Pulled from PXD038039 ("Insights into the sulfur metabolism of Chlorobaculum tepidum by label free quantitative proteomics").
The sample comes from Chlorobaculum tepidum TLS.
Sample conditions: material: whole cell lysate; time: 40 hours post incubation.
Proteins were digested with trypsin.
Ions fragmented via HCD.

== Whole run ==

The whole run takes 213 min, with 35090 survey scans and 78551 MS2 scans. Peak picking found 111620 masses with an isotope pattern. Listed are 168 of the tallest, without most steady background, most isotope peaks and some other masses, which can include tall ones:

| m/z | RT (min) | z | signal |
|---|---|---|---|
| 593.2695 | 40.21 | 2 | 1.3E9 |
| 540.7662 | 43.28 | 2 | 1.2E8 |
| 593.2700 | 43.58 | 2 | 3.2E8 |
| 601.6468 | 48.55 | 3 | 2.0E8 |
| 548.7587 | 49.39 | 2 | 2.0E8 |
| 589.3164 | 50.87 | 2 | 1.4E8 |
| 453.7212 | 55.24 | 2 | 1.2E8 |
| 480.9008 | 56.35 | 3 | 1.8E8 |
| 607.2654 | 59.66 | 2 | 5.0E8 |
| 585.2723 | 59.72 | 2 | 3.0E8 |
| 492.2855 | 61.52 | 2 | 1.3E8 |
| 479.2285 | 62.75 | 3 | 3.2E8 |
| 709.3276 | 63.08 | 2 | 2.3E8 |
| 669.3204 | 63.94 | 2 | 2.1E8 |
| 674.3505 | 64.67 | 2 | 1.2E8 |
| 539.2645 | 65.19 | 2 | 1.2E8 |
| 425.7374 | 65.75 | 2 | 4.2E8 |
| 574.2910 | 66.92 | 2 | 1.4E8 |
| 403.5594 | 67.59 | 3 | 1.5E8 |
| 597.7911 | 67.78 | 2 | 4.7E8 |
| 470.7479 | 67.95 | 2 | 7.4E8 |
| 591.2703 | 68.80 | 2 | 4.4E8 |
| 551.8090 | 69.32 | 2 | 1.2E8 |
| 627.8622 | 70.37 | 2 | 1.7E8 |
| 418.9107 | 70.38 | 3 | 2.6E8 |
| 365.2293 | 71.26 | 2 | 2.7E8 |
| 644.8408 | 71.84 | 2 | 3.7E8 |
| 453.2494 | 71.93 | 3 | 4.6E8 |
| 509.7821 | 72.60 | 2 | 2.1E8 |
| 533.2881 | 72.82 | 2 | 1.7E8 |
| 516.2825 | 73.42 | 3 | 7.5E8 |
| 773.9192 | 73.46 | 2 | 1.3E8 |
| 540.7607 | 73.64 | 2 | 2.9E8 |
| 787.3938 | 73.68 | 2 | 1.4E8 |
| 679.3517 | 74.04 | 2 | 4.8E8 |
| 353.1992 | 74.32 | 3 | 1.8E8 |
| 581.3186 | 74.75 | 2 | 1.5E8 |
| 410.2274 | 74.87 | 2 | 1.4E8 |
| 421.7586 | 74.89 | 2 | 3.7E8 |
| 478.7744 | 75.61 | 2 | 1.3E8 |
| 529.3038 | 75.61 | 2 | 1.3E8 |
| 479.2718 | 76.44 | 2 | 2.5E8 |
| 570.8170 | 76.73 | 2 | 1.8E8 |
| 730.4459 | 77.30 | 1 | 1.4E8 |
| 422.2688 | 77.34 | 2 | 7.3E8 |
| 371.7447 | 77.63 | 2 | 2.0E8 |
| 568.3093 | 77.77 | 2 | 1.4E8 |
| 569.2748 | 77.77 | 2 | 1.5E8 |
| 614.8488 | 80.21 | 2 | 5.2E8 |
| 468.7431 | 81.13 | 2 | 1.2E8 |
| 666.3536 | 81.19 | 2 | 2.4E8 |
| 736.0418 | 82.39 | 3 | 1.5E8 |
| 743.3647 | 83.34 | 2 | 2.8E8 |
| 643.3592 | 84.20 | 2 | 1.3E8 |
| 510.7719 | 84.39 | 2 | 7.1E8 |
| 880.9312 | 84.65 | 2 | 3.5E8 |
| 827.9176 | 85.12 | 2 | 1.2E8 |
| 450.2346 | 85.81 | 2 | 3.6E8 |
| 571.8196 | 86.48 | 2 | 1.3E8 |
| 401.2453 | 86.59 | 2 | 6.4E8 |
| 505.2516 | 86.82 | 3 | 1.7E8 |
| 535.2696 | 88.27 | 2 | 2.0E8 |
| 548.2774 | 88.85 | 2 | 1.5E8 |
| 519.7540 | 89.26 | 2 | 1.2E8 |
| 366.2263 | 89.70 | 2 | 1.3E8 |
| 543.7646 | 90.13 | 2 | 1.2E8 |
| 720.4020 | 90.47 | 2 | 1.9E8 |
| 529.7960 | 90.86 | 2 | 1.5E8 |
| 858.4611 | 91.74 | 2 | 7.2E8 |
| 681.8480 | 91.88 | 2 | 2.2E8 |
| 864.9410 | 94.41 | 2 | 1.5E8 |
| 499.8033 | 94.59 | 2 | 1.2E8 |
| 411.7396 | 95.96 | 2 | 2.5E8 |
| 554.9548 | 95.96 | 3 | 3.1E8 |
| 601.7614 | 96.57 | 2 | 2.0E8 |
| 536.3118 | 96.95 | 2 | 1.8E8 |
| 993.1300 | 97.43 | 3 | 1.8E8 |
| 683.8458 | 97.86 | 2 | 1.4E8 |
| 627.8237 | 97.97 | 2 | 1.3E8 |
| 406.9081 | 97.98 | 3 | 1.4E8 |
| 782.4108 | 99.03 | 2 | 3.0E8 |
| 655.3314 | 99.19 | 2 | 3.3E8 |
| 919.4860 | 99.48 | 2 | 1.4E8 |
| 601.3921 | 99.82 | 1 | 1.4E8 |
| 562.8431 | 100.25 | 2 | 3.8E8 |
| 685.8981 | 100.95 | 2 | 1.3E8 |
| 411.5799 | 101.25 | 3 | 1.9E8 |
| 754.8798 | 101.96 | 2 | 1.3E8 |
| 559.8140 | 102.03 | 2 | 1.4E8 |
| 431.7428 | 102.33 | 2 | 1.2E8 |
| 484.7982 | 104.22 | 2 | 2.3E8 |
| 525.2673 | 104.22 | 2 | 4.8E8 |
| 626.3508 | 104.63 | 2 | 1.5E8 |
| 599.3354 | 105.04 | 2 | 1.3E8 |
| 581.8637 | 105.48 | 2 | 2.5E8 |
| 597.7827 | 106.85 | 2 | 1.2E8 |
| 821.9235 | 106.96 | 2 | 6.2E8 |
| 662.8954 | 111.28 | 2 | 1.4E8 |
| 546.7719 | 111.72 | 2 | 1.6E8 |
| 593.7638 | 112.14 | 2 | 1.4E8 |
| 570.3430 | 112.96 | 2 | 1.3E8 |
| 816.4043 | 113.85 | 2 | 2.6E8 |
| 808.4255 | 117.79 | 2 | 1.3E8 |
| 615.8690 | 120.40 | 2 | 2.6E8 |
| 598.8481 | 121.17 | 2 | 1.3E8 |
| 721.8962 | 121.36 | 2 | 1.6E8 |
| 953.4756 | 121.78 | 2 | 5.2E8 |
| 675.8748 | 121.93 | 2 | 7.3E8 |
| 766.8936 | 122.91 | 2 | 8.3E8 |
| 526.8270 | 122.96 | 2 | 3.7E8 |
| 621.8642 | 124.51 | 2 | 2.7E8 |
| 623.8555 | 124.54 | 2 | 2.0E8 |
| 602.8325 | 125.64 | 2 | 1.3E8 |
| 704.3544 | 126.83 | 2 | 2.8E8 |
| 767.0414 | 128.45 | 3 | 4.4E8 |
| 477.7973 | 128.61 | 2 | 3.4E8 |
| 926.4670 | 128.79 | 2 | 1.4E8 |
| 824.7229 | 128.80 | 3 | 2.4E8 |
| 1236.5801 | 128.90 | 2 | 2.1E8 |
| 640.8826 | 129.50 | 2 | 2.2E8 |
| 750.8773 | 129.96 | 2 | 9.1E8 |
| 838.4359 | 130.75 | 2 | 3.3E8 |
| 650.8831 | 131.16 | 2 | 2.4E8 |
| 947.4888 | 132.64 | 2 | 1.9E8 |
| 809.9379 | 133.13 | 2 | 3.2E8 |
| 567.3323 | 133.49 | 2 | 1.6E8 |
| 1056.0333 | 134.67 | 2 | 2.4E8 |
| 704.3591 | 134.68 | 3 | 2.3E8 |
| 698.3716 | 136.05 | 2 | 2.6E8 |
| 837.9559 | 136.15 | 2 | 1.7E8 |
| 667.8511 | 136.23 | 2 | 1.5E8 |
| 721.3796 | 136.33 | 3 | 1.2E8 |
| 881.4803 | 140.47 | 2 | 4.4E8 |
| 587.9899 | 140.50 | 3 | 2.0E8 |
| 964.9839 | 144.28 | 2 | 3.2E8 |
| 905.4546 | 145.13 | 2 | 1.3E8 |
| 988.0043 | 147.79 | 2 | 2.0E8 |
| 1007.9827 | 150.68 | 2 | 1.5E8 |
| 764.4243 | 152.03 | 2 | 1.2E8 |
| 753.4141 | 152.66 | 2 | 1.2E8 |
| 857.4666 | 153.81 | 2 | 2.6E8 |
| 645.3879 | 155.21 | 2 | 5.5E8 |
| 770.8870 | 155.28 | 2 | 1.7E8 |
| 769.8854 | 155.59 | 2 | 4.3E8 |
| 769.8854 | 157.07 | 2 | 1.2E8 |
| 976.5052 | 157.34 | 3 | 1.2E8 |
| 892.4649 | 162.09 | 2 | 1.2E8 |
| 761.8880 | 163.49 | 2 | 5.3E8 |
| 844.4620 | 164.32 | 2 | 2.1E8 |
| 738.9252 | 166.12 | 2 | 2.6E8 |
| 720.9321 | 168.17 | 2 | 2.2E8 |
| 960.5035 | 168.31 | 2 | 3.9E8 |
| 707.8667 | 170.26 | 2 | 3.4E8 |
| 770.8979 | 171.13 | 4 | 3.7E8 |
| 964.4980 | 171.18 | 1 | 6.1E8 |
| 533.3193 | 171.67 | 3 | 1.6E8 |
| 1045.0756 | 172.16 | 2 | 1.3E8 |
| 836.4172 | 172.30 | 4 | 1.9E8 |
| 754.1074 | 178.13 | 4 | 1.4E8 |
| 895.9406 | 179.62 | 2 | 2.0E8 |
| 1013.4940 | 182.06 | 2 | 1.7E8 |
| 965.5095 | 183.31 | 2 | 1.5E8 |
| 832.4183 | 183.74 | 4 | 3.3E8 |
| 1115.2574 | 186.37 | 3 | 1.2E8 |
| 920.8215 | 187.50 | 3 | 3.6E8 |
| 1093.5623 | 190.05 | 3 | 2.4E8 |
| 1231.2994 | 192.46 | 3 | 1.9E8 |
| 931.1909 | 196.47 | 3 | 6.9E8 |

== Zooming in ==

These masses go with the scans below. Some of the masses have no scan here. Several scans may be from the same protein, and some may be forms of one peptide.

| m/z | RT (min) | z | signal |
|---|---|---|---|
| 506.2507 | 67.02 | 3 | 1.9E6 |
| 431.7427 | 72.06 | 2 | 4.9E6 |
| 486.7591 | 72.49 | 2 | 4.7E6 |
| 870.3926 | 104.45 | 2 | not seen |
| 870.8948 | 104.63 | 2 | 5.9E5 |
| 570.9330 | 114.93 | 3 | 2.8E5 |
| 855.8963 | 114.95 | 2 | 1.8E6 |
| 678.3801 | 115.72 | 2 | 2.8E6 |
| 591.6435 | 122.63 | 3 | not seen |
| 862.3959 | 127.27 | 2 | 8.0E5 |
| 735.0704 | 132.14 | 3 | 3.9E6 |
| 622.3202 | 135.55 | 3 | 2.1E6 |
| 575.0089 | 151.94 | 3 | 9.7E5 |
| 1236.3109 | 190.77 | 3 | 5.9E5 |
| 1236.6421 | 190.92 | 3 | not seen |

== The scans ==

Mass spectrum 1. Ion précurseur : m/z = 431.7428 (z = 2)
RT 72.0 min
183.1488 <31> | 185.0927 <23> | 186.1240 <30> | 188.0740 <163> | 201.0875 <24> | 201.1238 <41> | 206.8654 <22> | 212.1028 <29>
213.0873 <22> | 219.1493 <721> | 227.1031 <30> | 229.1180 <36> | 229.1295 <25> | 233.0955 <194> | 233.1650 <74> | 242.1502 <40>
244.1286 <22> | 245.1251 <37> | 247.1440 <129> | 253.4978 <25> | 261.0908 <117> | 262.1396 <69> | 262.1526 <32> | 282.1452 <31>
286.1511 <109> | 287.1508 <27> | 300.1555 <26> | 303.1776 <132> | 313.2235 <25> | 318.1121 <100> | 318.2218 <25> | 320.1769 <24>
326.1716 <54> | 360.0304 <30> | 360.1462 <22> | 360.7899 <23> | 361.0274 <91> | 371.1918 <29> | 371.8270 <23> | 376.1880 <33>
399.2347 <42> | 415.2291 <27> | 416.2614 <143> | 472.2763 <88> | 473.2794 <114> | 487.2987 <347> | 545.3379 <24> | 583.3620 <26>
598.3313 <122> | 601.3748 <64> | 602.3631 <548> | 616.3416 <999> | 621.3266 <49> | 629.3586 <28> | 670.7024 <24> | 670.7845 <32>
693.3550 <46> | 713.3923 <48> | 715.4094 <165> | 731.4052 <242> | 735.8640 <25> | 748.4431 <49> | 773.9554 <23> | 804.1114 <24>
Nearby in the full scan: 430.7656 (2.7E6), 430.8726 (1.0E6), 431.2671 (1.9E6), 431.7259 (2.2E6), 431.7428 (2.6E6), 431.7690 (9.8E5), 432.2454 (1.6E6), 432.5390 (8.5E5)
Peptide: FVEALGAR (99%)
From: Transferase (CT1566, Q8KC60)
Peak labels: internal EA (201.0875) | internal VE-CO (201.1238) | a2 (219.1493) | internal VE (229.1180) | internal ALG (242.1502) | b2 (247.1440) | internal VEA-H2O (282.1452) | y3-NH3 (286.1511) | internal VEA (300.1555) | y3 (303.1776) | internal EALG (371.1918) | b3 (376.1880) | y4-NH3 (399.2347) | y4 (416.2614) | y5 (487.2987) | y6-H2O (598.3313) | y6 (616.3416) | y7 (715.4094)
Likely co-fragmented peptide: MEGLGISR (2+), giving b2 (261.0908) | y2 (262.1526) | b3 (318.1121) | y5 (545.3379) | y6 (602.3631) | y7 (731.4052)

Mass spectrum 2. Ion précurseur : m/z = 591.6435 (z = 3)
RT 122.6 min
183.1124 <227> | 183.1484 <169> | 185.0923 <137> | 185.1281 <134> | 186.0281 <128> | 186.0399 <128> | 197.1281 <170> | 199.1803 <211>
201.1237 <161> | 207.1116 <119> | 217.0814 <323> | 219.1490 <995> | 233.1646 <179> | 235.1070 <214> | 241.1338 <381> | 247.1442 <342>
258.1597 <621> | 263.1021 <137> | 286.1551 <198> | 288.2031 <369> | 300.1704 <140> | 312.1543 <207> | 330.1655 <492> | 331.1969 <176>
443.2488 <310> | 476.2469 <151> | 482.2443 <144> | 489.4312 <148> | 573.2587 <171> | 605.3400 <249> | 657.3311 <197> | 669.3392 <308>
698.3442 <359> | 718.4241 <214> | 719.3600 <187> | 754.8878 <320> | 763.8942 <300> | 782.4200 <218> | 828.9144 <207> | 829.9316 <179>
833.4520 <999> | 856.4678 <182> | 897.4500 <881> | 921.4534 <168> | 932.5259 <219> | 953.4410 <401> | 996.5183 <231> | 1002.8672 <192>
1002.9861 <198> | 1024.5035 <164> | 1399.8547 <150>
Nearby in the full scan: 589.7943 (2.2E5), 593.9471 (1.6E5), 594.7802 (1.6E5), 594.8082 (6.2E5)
Peptide: no peptide assigned

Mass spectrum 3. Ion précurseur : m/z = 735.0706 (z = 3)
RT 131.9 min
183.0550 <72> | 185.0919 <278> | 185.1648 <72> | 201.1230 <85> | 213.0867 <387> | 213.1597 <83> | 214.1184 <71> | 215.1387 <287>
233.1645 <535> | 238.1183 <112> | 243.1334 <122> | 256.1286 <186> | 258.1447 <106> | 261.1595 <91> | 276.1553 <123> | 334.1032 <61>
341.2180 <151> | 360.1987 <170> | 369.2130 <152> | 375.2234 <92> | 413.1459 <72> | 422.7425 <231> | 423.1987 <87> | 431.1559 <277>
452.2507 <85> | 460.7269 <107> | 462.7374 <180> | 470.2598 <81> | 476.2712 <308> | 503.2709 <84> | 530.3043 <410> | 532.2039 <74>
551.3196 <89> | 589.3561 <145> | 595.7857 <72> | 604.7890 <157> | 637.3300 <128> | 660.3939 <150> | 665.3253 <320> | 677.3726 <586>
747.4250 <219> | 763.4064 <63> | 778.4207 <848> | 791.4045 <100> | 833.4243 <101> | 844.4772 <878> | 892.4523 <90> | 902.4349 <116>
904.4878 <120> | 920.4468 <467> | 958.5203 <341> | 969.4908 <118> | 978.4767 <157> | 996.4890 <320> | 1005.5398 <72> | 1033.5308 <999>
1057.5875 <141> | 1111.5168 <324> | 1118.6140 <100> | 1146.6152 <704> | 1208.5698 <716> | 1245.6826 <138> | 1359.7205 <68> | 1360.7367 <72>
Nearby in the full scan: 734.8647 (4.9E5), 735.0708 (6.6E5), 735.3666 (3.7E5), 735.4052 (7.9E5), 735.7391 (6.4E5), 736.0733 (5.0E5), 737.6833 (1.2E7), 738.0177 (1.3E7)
Peptide: IEGEVHPSAILVNPSAITVEK (99%)
From: Transferase (CT1566, Q8KC60)
Peak labels: internal PS (185.0919) | internal LV-CO (185.1648) | internal TV (201.1230) | internal LV (213.1597) | internal VN (214.1184) | a2 (215.1387) | internal PSA-H2O (238.1183) | b2 (243.1334) | internal PSA (256.1286) | y2-H2O (258.1447) | y2 (276.1553) | internal PSAI (369.2130) | y3 (375.2234) | y8 2+ (422.7425) | internal GEVH (423.1987) | b9 2+ (460.7269) | internal PSAIT (470.2598) | y4 (476.2712) | y5 (589.3561) | a6 (637.3300) | y6 (660.3939) | b6 (665.3253) | y7 (747.4250) | b15-H2O 2+ (763.4064) | y8 (844.4772) | a9 (892.4523) | b9-H2O (902.4349) | b9 (920.4468) | y9 (958.5203) | a10 (1005.5398) | b10 (1033.5308) | y10 (1057.5875) | a11 (1118.6140) | b11 (1146.6152) | b12 (1245.6826) | b13 (1359.7205)

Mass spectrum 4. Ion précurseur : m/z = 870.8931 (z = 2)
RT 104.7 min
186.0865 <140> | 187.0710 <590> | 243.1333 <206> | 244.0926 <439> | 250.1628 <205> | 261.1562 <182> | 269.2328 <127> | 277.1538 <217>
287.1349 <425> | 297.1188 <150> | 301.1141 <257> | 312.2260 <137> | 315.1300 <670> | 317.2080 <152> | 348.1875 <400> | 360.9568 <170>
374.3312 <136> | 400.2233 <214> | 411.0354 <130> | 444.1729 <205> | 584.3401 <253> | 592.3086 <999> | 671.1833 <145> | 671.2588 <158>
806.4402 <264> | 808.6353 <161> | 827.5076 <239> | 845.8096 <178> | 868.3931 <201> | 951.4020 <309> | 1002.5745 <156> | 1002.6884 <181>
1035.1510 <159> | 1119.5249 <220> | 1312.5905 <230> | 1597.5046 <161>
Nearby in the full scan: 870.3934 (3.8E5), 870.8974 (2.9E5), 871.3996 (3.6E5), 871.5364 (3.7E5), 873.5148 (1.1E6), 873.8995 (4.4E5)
Peptide: AGGEIEDSIM[+15.9949]EPFSNK picked at isotope +1 (90%)
From: Transferase (CT1566, Q8KC60)
Peak labels: b3 (186.0865) | internal GGE (244.0926) | y2 (261.1562) | a4 (287.1349) | b4-H2O (297.1188) | b4 (315.1300) | y3 (348.1875) | y5 (592.3086) | y7 (868.3931) | y10-CH4SO (1119.5249)

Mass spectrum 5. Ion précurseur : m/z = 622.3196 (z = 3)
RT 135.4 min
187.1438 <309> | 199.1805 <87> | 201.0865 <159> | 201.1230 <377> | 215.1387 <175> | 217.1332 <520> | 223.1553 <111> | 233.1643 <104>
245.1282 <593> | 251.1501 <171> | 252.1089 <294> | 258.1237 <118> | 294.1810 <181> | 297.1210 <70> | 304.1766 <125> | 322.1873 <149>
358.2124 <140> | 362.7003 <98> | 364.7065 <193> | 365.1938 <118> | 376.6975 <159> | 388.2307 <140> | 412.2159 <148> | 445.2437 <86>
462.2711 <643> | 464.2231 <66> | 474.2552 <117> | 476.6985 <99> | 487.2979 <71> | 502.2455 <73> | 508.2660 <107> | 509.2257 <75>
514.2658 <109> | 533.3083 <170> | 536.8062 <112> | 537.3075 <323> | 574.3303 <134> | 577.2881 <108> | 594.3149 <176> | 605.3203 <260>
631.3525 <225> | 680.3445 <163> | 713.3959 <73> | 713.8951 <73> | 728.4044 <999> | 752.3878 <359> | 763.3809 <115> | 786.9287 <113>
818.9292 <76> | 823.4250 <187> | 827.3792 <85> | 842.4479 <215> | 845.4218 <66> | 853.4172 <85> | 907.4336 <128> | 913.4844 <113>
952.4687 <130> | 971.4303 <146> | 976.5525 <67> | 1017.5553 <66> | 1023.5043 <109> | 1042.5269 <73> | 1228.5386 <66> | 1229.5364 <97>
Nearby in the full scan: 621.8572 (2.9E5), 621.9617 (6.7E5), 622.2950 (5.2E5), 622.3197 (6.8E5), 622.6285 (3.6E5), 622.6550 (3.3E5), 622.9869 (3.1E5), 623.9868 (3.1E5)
Peptide: HIAPWFAEANPGSVVNR (99%)
From: Transferase (CT1566, Q8KC60)
Peak labels: a2 (223.1553) | b2 (251.1501) | b3-H2O (304.1766) | b3 (322.1873) | y7 2+ (364.7065) | b6 2+ (376.6975) | y3 (388.2307) | b7 2+ (412.2159) | y4 (487.2979) | internal APWF (502.2455) | y5 (574.3303) | b5 (605.3203) | y6 (631.3525) | y7 (728.4044) | b6 (752.3878) | y14-H2O 2+ (763.3809) | b7 (823.4250) | y8 (842.4479) | y9 (913.4844) | b8 (952.4687) | b9 (1023.5043) | y10 (1042.5269)

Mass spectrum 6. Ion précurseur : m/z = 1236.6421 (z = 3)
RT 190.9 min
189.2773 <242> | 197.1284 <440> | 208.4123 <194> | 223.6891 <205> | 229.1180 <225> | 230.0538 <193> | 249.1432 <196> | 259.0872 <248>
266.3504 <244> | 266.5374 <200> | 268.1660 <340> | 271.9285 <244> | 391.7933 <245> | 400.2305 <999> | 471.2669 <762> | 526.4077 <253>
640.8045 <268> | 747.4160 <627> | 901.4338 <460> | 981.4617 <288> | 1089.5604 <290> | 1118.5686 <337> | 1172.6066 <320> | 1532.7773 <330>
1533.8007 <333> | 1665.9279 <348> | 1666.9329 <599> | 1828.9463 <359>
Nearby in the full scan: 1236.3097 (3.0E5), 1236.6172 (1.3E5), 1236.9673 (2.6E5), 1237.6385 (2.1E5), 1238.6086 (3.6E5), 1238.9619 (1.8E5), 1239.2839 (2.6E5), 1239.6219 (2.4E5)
Peptide: AGAVLDASDGFIYIGAGAVVEPVALLM[+15.9949]ENVYIAPGAR picked at isotope +2 (60%); something unlisted (40%)
From: Transferase (CT1566, Q8KC60), if the peptide is right
Peak labels: internal PVA (268.1660) | y4 (400.2305) | y5 (471.2669) | y7 (747.4160) | y10 (1089.5604) | y11-CH4SO (1172.6066) | y14 (1533.8007) | y16-CH4SO (1665.9279) | y16-CH4SO isotope (1666.9329)

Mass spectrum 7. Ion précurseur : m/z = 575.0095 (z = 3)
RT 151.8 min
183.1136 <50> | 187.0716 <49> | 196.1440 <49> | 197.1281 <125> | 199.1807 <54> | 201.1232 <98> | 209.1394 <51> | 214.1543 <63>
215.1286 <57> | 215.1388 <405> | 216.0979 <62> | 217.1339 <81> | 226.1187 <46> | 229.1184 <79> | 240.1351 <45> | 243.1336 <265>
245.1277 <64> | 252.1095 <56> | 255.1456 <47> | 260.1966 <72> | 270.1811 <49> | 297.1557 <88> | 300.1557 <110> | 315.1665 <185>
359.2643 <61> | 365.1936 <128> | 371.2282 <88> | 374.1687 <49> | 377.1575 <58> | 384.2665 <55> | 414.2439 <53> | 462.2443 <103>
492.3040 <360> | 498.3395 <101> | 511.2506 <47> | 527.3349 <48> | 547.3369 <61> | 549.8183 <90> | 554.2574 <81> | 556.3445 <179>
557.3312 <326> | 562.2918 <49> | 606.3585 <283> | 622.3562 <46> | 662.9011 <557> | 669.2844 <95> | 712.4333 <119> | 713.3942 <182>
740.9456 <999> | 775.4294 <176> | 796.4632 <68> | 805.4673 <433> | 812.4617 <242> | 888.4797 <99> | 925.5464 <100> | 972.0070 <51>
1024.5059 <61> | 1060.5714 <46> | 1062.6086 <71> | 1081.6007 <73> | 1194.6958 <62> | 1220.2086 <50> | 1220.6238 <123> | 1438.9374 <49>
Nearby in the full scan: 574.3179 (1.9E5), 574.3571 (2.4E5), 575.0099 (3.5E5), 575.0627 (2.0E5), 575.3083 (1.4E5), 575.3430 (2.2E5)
Peptide: IEGVILDSELRPLIR (99%)
From: ROK family protein (CT0008, Q8KGG0)
Peak labels: internal EG (187.0716) | internal LD-CO (201.1232) | a2 (215.1388) | internal LD (229.1184) | b2 (243.1336) | internal GVI (270.1811) | b3 (300.1557) | y6 2+ (384.2665) | y8 2+ (492.3040) | y4 (498.3395) | y9 2+ (549.8183) | y10 2+ (606.3585) | y11 2+ (662.9011) | y12 2+ (712.4333) | y13 2+ (740.9456) | y14-H2O 2+ (796.4632) | y14 2+ (805.4673) | y9-NH3 (1081.6007)

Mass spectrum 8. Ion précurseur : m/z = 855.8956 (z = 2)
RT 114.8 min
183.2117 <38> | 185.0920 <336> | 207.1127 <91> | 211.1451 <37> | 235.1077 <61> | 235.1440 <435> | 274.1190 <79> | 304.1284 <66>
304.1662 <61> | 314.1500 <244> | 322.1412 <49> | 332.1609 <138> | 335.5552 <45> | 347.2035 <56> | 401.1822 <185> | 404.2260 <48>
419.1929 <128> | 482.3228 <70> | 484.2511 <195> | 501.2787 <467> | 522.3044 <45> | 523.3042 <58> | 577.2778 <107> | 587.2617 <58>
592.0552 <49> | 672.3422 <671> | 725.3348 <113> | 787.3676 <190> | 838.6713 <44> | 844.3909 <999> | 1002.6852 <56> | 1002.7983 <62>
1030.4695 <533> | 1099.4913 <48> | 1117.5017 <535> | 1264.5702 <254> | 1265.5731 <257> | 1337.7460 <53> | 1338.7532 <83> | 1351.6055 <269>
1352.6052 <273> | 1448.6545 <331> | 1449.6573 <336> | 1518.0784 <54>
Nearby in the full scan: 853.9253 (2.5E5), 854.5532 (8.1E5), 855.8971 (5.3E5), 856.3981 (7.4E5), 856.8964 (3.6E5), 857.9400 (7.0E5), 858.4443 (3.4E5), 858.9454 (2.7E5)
Peptide: YVPSFSWGDGNPGTAR (99%)
From: Transferase (CT1566, Q8KC60)
Peak labels: internal PS (185.0920) | internal SF-CO (207.1127) | internal SF (235.1077) | a2 (235.1440) | internal SW (274.1190) | internal SFS-H2O (304.1284) | internal PSF-H2O (314.1500) | internal SFS (322.1412) | internal PSF (332.1609) | y3 (347.2035) | y4 (404.2260) | internal PSFS (419.1929) | y5-NH3 (484.2511) | y5 (501.2787) | y7 (672.3422) | y8 (787.3676) | y9 (844.3909) | y10 (1030.4695) | y11-H2O (1099.4913) | y11 (1117.5017) | y12 (1264.5702) | y12 isotope (1265.5731) | y13 (1351.6055) | y13 isotope (1352.6052) | y14 (1448.6545) | y14 isotope (1449.6573)

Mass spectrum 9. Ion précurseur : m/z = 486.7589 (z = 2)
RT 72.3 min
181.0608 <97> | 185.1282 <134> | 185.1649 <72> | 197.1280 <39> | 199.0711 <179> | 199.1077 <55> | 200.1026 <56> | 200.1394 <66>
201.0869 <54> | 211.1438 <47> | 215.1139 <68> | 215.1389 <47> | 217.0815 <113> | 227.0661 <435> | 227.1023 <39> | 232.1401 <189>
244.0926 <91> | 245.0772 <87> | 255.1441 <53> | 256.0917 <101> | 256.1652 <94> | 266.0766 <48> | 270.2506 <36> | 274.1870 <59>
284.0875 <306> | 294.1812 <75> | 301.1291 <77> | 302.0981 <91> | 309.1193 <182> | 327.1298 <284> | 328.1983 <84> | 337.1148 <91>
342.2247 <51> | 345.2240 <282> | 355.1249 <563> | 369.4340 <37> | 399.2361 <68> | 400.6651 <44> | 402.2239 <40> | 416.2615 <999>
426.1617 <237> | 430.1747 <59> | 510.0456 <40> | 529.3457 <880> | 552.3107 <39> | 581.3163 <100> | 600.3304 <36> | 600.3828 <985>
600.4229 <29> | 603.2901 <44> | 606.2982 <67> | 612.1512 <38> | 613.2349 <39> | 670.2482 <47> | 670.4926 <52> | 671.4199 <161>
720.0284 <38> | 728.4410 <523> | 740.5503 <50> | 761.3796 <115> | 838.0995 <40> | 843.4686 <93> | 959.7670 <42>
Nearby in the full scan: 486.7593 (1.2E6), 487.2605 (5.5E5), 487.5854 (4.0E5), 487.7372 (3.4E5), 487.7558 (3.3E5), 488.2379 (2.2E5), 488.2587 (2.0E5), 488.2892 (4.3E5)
Peptide: EDGAALALGR (99%)
From: Transferase (CT1566, Q8KC60)
Peak labels: internal AL (185.1282) | internal GAA (200.1026) | y2-NH3 (215.1139) | a2 (217.0815) | b2-H2O (227.0661) | y2 (232.1401) | internal DGA (244.0926) | b2 (245.0772) | internal AAL (256.1652) | b3-H2O (284.0875) | b3 (302.0981) | y3-NH3 (328.1983) | y3 (345.2240) | b4-H2O (355.1249) | y4-NH3 (399.2361) | y4 (416.2615) | b5-H2O (426.1617) | y5 (529.3457) | y6 (600.3828) | y7 (671.4199) | y8 (728.4410) | y9 (843.4686)

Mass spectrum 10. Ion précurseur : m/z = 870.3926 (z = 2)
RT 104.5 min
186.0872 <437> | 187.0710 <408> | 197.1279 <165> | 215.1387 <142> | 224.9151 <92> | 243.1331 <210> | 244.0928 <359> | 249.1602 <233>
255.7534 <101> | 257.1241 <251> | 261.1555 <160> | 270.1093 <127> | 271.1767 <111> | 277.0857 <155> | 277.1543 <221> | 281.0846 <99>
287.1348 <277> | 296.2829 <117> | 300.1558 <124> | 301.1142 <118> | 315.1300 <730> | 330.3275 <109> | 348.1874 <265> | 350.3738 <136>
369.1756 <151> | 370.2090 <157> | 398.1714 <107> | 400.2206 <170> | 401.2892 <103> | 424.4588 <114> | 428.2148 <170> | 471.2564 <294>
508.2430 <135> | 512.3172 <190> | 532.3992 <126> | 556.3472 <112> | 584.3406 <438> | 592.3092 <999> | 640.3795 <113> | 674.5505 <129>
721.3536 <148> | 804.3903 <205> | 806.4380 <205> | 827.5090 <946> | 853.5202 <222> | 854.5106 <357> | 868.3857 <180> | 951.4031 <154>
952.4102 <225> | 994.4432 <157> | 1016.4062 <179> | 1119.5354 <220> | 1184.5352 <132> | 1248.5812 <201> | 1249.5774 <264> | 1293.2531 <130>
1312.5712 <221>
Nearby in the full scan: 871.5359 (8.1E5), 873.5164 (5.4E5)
Peptide: AGGEIEDSIM[+15.9949]EPFSNK (99%)
From: Transferase (CT1566, Q8KC60)
Peak labels: b3 (186.0872) | internal GGE (244.0928) | y2 (261.1555) | a4 (287.1348) | internal GEI (300.1558) | b4 (315.1300) | y3 (348.1874) | a5 (400.2206) | b5 (428.2148) | y5 (592.3092) | y6 (721.3536) | y7-CH4SO (804.3903) | y7 (868.3857) | y10-CH4SO (1119.5354) | y11-CH4SO (1248.5812) | y11-CH4SO isotope (1249.5774) | y11 (1312.5712)

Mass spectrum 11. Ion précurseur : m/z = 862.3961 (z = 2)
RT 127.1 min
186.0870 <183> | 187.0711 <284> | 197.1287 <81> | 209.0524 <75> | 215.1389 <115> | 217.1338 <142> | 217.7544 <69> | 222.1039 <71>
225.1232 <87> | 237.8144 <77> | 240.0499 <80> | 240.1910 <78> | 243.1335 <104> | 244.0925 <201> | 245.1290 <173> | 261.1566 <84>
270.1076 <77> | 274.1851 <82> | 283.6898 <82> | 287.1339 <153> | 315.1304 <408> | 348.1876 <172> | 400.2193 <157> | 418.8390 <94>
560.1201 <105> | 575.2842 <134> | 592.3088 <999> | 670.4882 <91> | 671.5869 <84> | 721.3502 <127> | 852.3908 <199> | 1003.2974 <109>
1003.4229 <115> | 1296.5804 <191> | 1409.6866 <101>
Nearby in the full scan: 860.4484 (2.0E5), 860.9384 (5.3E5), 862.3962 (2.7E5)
Compared with scan 10, the neutral mass is about 15.99 Da lighter. Recurring here: that scan's b3, b4, y2, y3, y5 and y6. Moved by the same mass: scan 10's y7 to 852.3908, y11 to 1296.5804.
Peptide: AGGEIEDSIMEPFSNK (99%)
From: Transferase (CT1566, Q8KC60)
Peak labels: b3 (186.0870) | internal GE (187.0711) | internal EI-CO (215.1389) | internal PF-CO (217.1338) | internal EI-H2O (225.1232) | internal EI (243.1335) | internal GGE (244.0925) | internal PF (245.1290) | y2 (261.1566) | a4 (287.1339) | b4 (315.1304) | y3 (348.1876) | y5-NH3 (575.2842) | y5 (592.3088) | y6 (721.3502) | y7 (852.3908) | y11 (1296.5804)

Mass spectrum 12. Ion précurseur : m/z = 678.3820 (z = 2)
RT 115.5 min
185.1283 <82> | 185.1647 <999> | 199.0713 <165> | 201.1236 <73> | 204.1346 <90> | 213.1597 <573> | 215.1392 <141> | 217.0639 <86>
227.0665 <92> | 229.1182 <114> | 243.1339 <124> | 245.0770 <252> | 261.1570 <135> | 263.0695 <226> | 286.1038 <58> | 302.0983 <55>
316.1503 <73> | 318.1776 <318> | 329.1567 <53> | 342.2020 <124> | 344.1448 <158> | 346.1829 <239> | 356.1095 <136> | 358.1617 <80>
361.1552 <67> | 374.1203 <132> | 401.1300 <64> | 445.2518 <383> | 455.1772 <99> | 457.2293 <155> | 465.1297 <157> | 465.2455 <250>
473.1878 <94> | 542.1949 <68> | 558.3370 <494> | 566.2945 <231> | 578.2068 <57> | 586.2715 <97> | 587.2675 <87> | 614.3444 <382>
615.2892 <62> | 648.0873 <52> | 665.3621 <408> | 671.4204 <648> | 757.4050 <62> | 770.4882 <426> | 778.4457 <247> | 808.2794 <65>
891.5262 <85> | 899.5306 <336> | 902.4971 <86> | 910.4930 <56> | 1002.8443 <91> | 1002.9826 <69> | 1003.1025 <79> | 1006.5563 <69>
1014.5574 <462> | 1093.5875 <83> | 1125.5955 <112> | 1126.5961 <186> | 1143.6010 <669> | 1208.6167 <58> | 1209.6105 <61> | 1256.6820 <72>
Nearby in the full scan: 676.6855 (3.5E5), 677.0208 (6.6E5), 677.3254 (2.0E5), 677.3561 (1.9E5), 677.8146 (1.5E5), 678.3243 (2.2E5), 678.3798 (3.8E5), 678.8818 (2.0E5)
Peptide: VLEDEVLLVNGR (99%)
From: Transferase (CT1566, Q8KC60)
Peak labels: a2 (185.1647) | internal EV-CO (201.1236) | b2 (213.1597) | internal LE-CO (215.1392) | internal ED-H2O (227.0665) | internal EV (229.1182) | internal LE (243.1339) | internal ED (245.0770) | y3-NH3 (329.1567) | b3 (342.2020) | internal DEV (344.1448) | y3 (346.1829) | internal EDE-H2O (356.1095) | internal LED (358.1617) | internal EDE (374.1203) | y4 (445.2518) | b4 (457.2293) | internal EDEV (473.1878) | y5 (558.3370) | b5 (586.2715) | y6 (671.4204) | y7 (770.4882) | y8 (899.5306) | y9 (1014.5574) | y10-H2O (1125.5955) | y10 (1143.6010) | y11 (1256.6820)
Likely co-fragmented peptide: M[+15.9949]DSDLIVTFGGGK (2+), giving y2 (204.1346) | y3 (261.1570) | b2 (263.0695) | y4 (318.1776) | b4 (465.1297) | y5 (465.2455) | y6 (566.2945) | y7 (665.3621) | y8 (778.4457) | y9 (891.5262) | y10 (1006.5563) | y11 (1093.5875) | y12 (1208.6167)

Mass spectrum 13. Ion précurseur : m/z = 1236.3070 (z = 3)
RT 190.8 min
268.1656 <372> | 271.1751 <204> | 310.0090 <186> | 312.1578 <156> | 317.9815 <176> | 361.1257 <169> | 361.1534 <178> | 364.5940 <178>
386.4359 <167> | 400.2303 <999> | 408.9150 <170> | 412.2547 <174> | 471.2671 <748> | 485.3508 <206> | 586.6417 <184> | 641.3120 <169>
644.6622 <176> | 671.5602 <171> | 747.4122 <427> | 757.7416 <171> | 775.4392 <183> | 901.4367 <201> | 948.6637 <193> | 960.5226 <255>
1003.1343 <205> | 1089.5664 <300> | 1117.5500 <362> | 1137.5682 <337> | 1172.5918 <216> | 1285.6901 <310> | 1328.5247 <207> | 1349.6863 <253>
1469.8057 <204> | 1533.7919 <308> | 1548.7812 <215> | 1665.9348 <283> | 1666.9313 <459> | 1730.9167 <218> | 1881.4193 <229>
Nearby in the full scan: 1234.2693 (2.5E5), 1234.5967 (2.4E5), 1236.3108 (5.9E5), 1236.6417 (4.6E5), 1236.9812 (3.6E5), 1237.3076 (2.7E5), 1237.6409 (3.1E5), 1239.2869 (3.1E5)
Peptide: AGAVLDASDGFIYIGAGAVVEPVALLM[+15.9949]ENVYIAPGAR picked at isotope +1 (90%)
From: Transferase (CT1566, Q8KC60)
Peak labels: internal PVA (268.1656) | y4 (400.2303) | b5 (412.2547) | y5 (471.2671) | y7 (747.4122) | y9 (960.5226) | y10 (1089.5664) | b12 (1117.5500) | y12-CH4SO (1285.6901) | y12 (1349.6863) | y14-CH4SO (1469.8057) | y16-CH4SO (1665.9348) | y16-CH4SO isotope (1666.9313)

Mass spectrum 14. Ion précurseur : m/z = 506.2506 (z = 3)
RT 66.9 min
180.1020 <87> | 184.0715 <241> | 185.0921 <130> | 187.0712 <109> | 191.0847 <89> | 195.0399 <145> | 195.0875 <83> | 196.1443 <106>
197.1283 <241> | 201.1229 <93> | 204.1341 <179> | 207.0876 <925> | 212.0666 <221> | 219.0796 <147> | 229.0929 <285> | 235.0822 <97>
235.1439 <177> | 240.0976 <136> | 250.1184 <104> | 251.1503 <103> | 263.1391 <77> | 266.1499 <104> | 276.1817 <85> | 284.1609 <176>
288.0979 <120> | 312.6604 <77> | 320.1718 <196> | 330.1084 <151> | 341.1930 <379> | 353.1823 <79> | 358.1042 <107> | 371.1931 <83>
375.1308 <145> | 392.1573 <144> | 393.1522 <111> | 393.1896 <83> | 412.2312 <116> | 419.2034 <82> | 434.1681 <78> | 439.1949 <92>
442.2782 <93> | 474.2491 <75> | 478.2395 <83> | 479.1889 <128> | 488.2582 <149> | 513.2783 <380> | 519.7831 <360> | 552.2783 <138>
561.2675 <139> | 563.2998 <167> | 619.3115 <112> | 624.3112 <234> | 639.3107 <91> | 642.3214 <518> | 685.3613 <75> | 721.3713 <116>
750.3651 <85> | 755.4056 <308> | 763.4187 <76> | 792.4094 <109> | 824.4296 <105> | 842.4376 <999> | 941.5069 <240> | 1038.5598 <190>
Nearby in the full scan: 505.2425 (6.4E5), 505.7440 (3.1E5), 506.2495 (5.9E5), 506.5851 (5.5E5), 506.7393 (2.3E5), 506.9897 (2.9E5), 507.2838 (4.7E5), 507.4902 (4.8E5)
Peptide: NNYSPVSIETAHGK (99%)
From: Transferase (CT1566, Q8KC60)
Peak labels: internal SP (185.0921) | internal HG (195.0875) | internal PV (197.1283) | internal SI (201.1229) | y2 (204.1341) | b2-NH3 (212.0666) | b2 (229.0929) | internal SPV-H2O (266.1499) | internal SPV (284.1609) | y6-H2O 2+ (312.6604) | y3 (341.1930) | internal SPVS (371.1931) | b3-NH3 (375.1308) | b3 (392.1573) | y4 (412.2312) | internal ETAH (439.1949) | b4 (479.1889) | y5 (513.2783) | y10 2+ (519.7831) | y11 2+ (563.2998) | y6-H2O (624.3112) | y6 (642.3214) | y7 (755.4056) | y8-H2O (824.4296) | y8 (842.4376) | y9 (941.5069) | y10 (1038.5598)

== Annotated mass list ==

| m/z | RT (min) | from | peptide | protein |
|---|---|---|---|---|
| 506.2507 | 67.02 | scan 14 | NNYSPVSIETAHGK | Transferase (Q8KC60) |
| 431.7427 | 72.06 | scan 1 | FVEALGAR | Transferase (Q8KC60) |
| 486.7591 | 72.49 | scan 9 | EDGAALALGR | Transferase (Q8KC60) |
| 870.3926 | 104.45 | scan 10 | AGGEIEDSIM[+15.9949]EPFSNK | Transferase (Q8KC60) |
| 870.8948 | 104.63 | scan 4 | AGGEIEDSIM[+15.9949]EPFSNK picked at isotope +1 | Transferase (Q8KC60) |
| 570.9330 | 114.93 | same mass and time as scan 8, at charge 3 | YVPSFSWGDGNPGTAR | Transferase (Q8KC60) |
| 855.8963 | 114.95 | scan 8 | YVPSFSWGDGNPGTAR | Transferase (Q8KC60) |
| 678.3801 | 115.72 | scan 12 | VLEDEVLLVNGR | Transferase (Q8KC60) |
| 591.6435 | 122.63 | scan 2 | not assigned | - |
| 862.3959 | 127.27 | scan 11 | AGGEIEDSIMEPFSNK | Transferase (Q8KC60) |
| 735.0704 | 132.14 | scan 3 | IEGEVHPSAILVNPSAITVEK | Transferase (Q8KC60) |
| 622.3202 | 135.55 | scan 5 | HIAPWFAEANPGSVVNR | Transferase (Q8KC60) |
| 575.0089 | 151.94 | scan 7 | IEGVILDSELRPLIR | ROK family protein (Q8KGG0) |
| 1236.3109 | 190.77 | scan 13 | AGAVLDASDGFIYIGAGAVVEPVALLM[+15.9949]ENVYIAPGAR picked at isotope +1 | Transferase (Q8KC60) |
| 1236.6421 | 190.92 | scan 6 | AGAVLDASDGFIYIGAGAVVEPVALLM[+15.9949]ENVYIAPGAR picked at isotope +2 (uncertain) | Transferase (Q8KC60), if the peptide is right |

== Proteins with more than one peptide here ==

- Scans 1, 3, 4, 5, 8, 9, 10, 11, 12, 13 and 14: 9 peptides of Transferase (CT1566, Q8KC60). These scans cover residues 37-44, 54-82, 167-197, 203-239, 258-273, 301-314 and 359-374 of its 409 residues. Scan 6 may belong here too.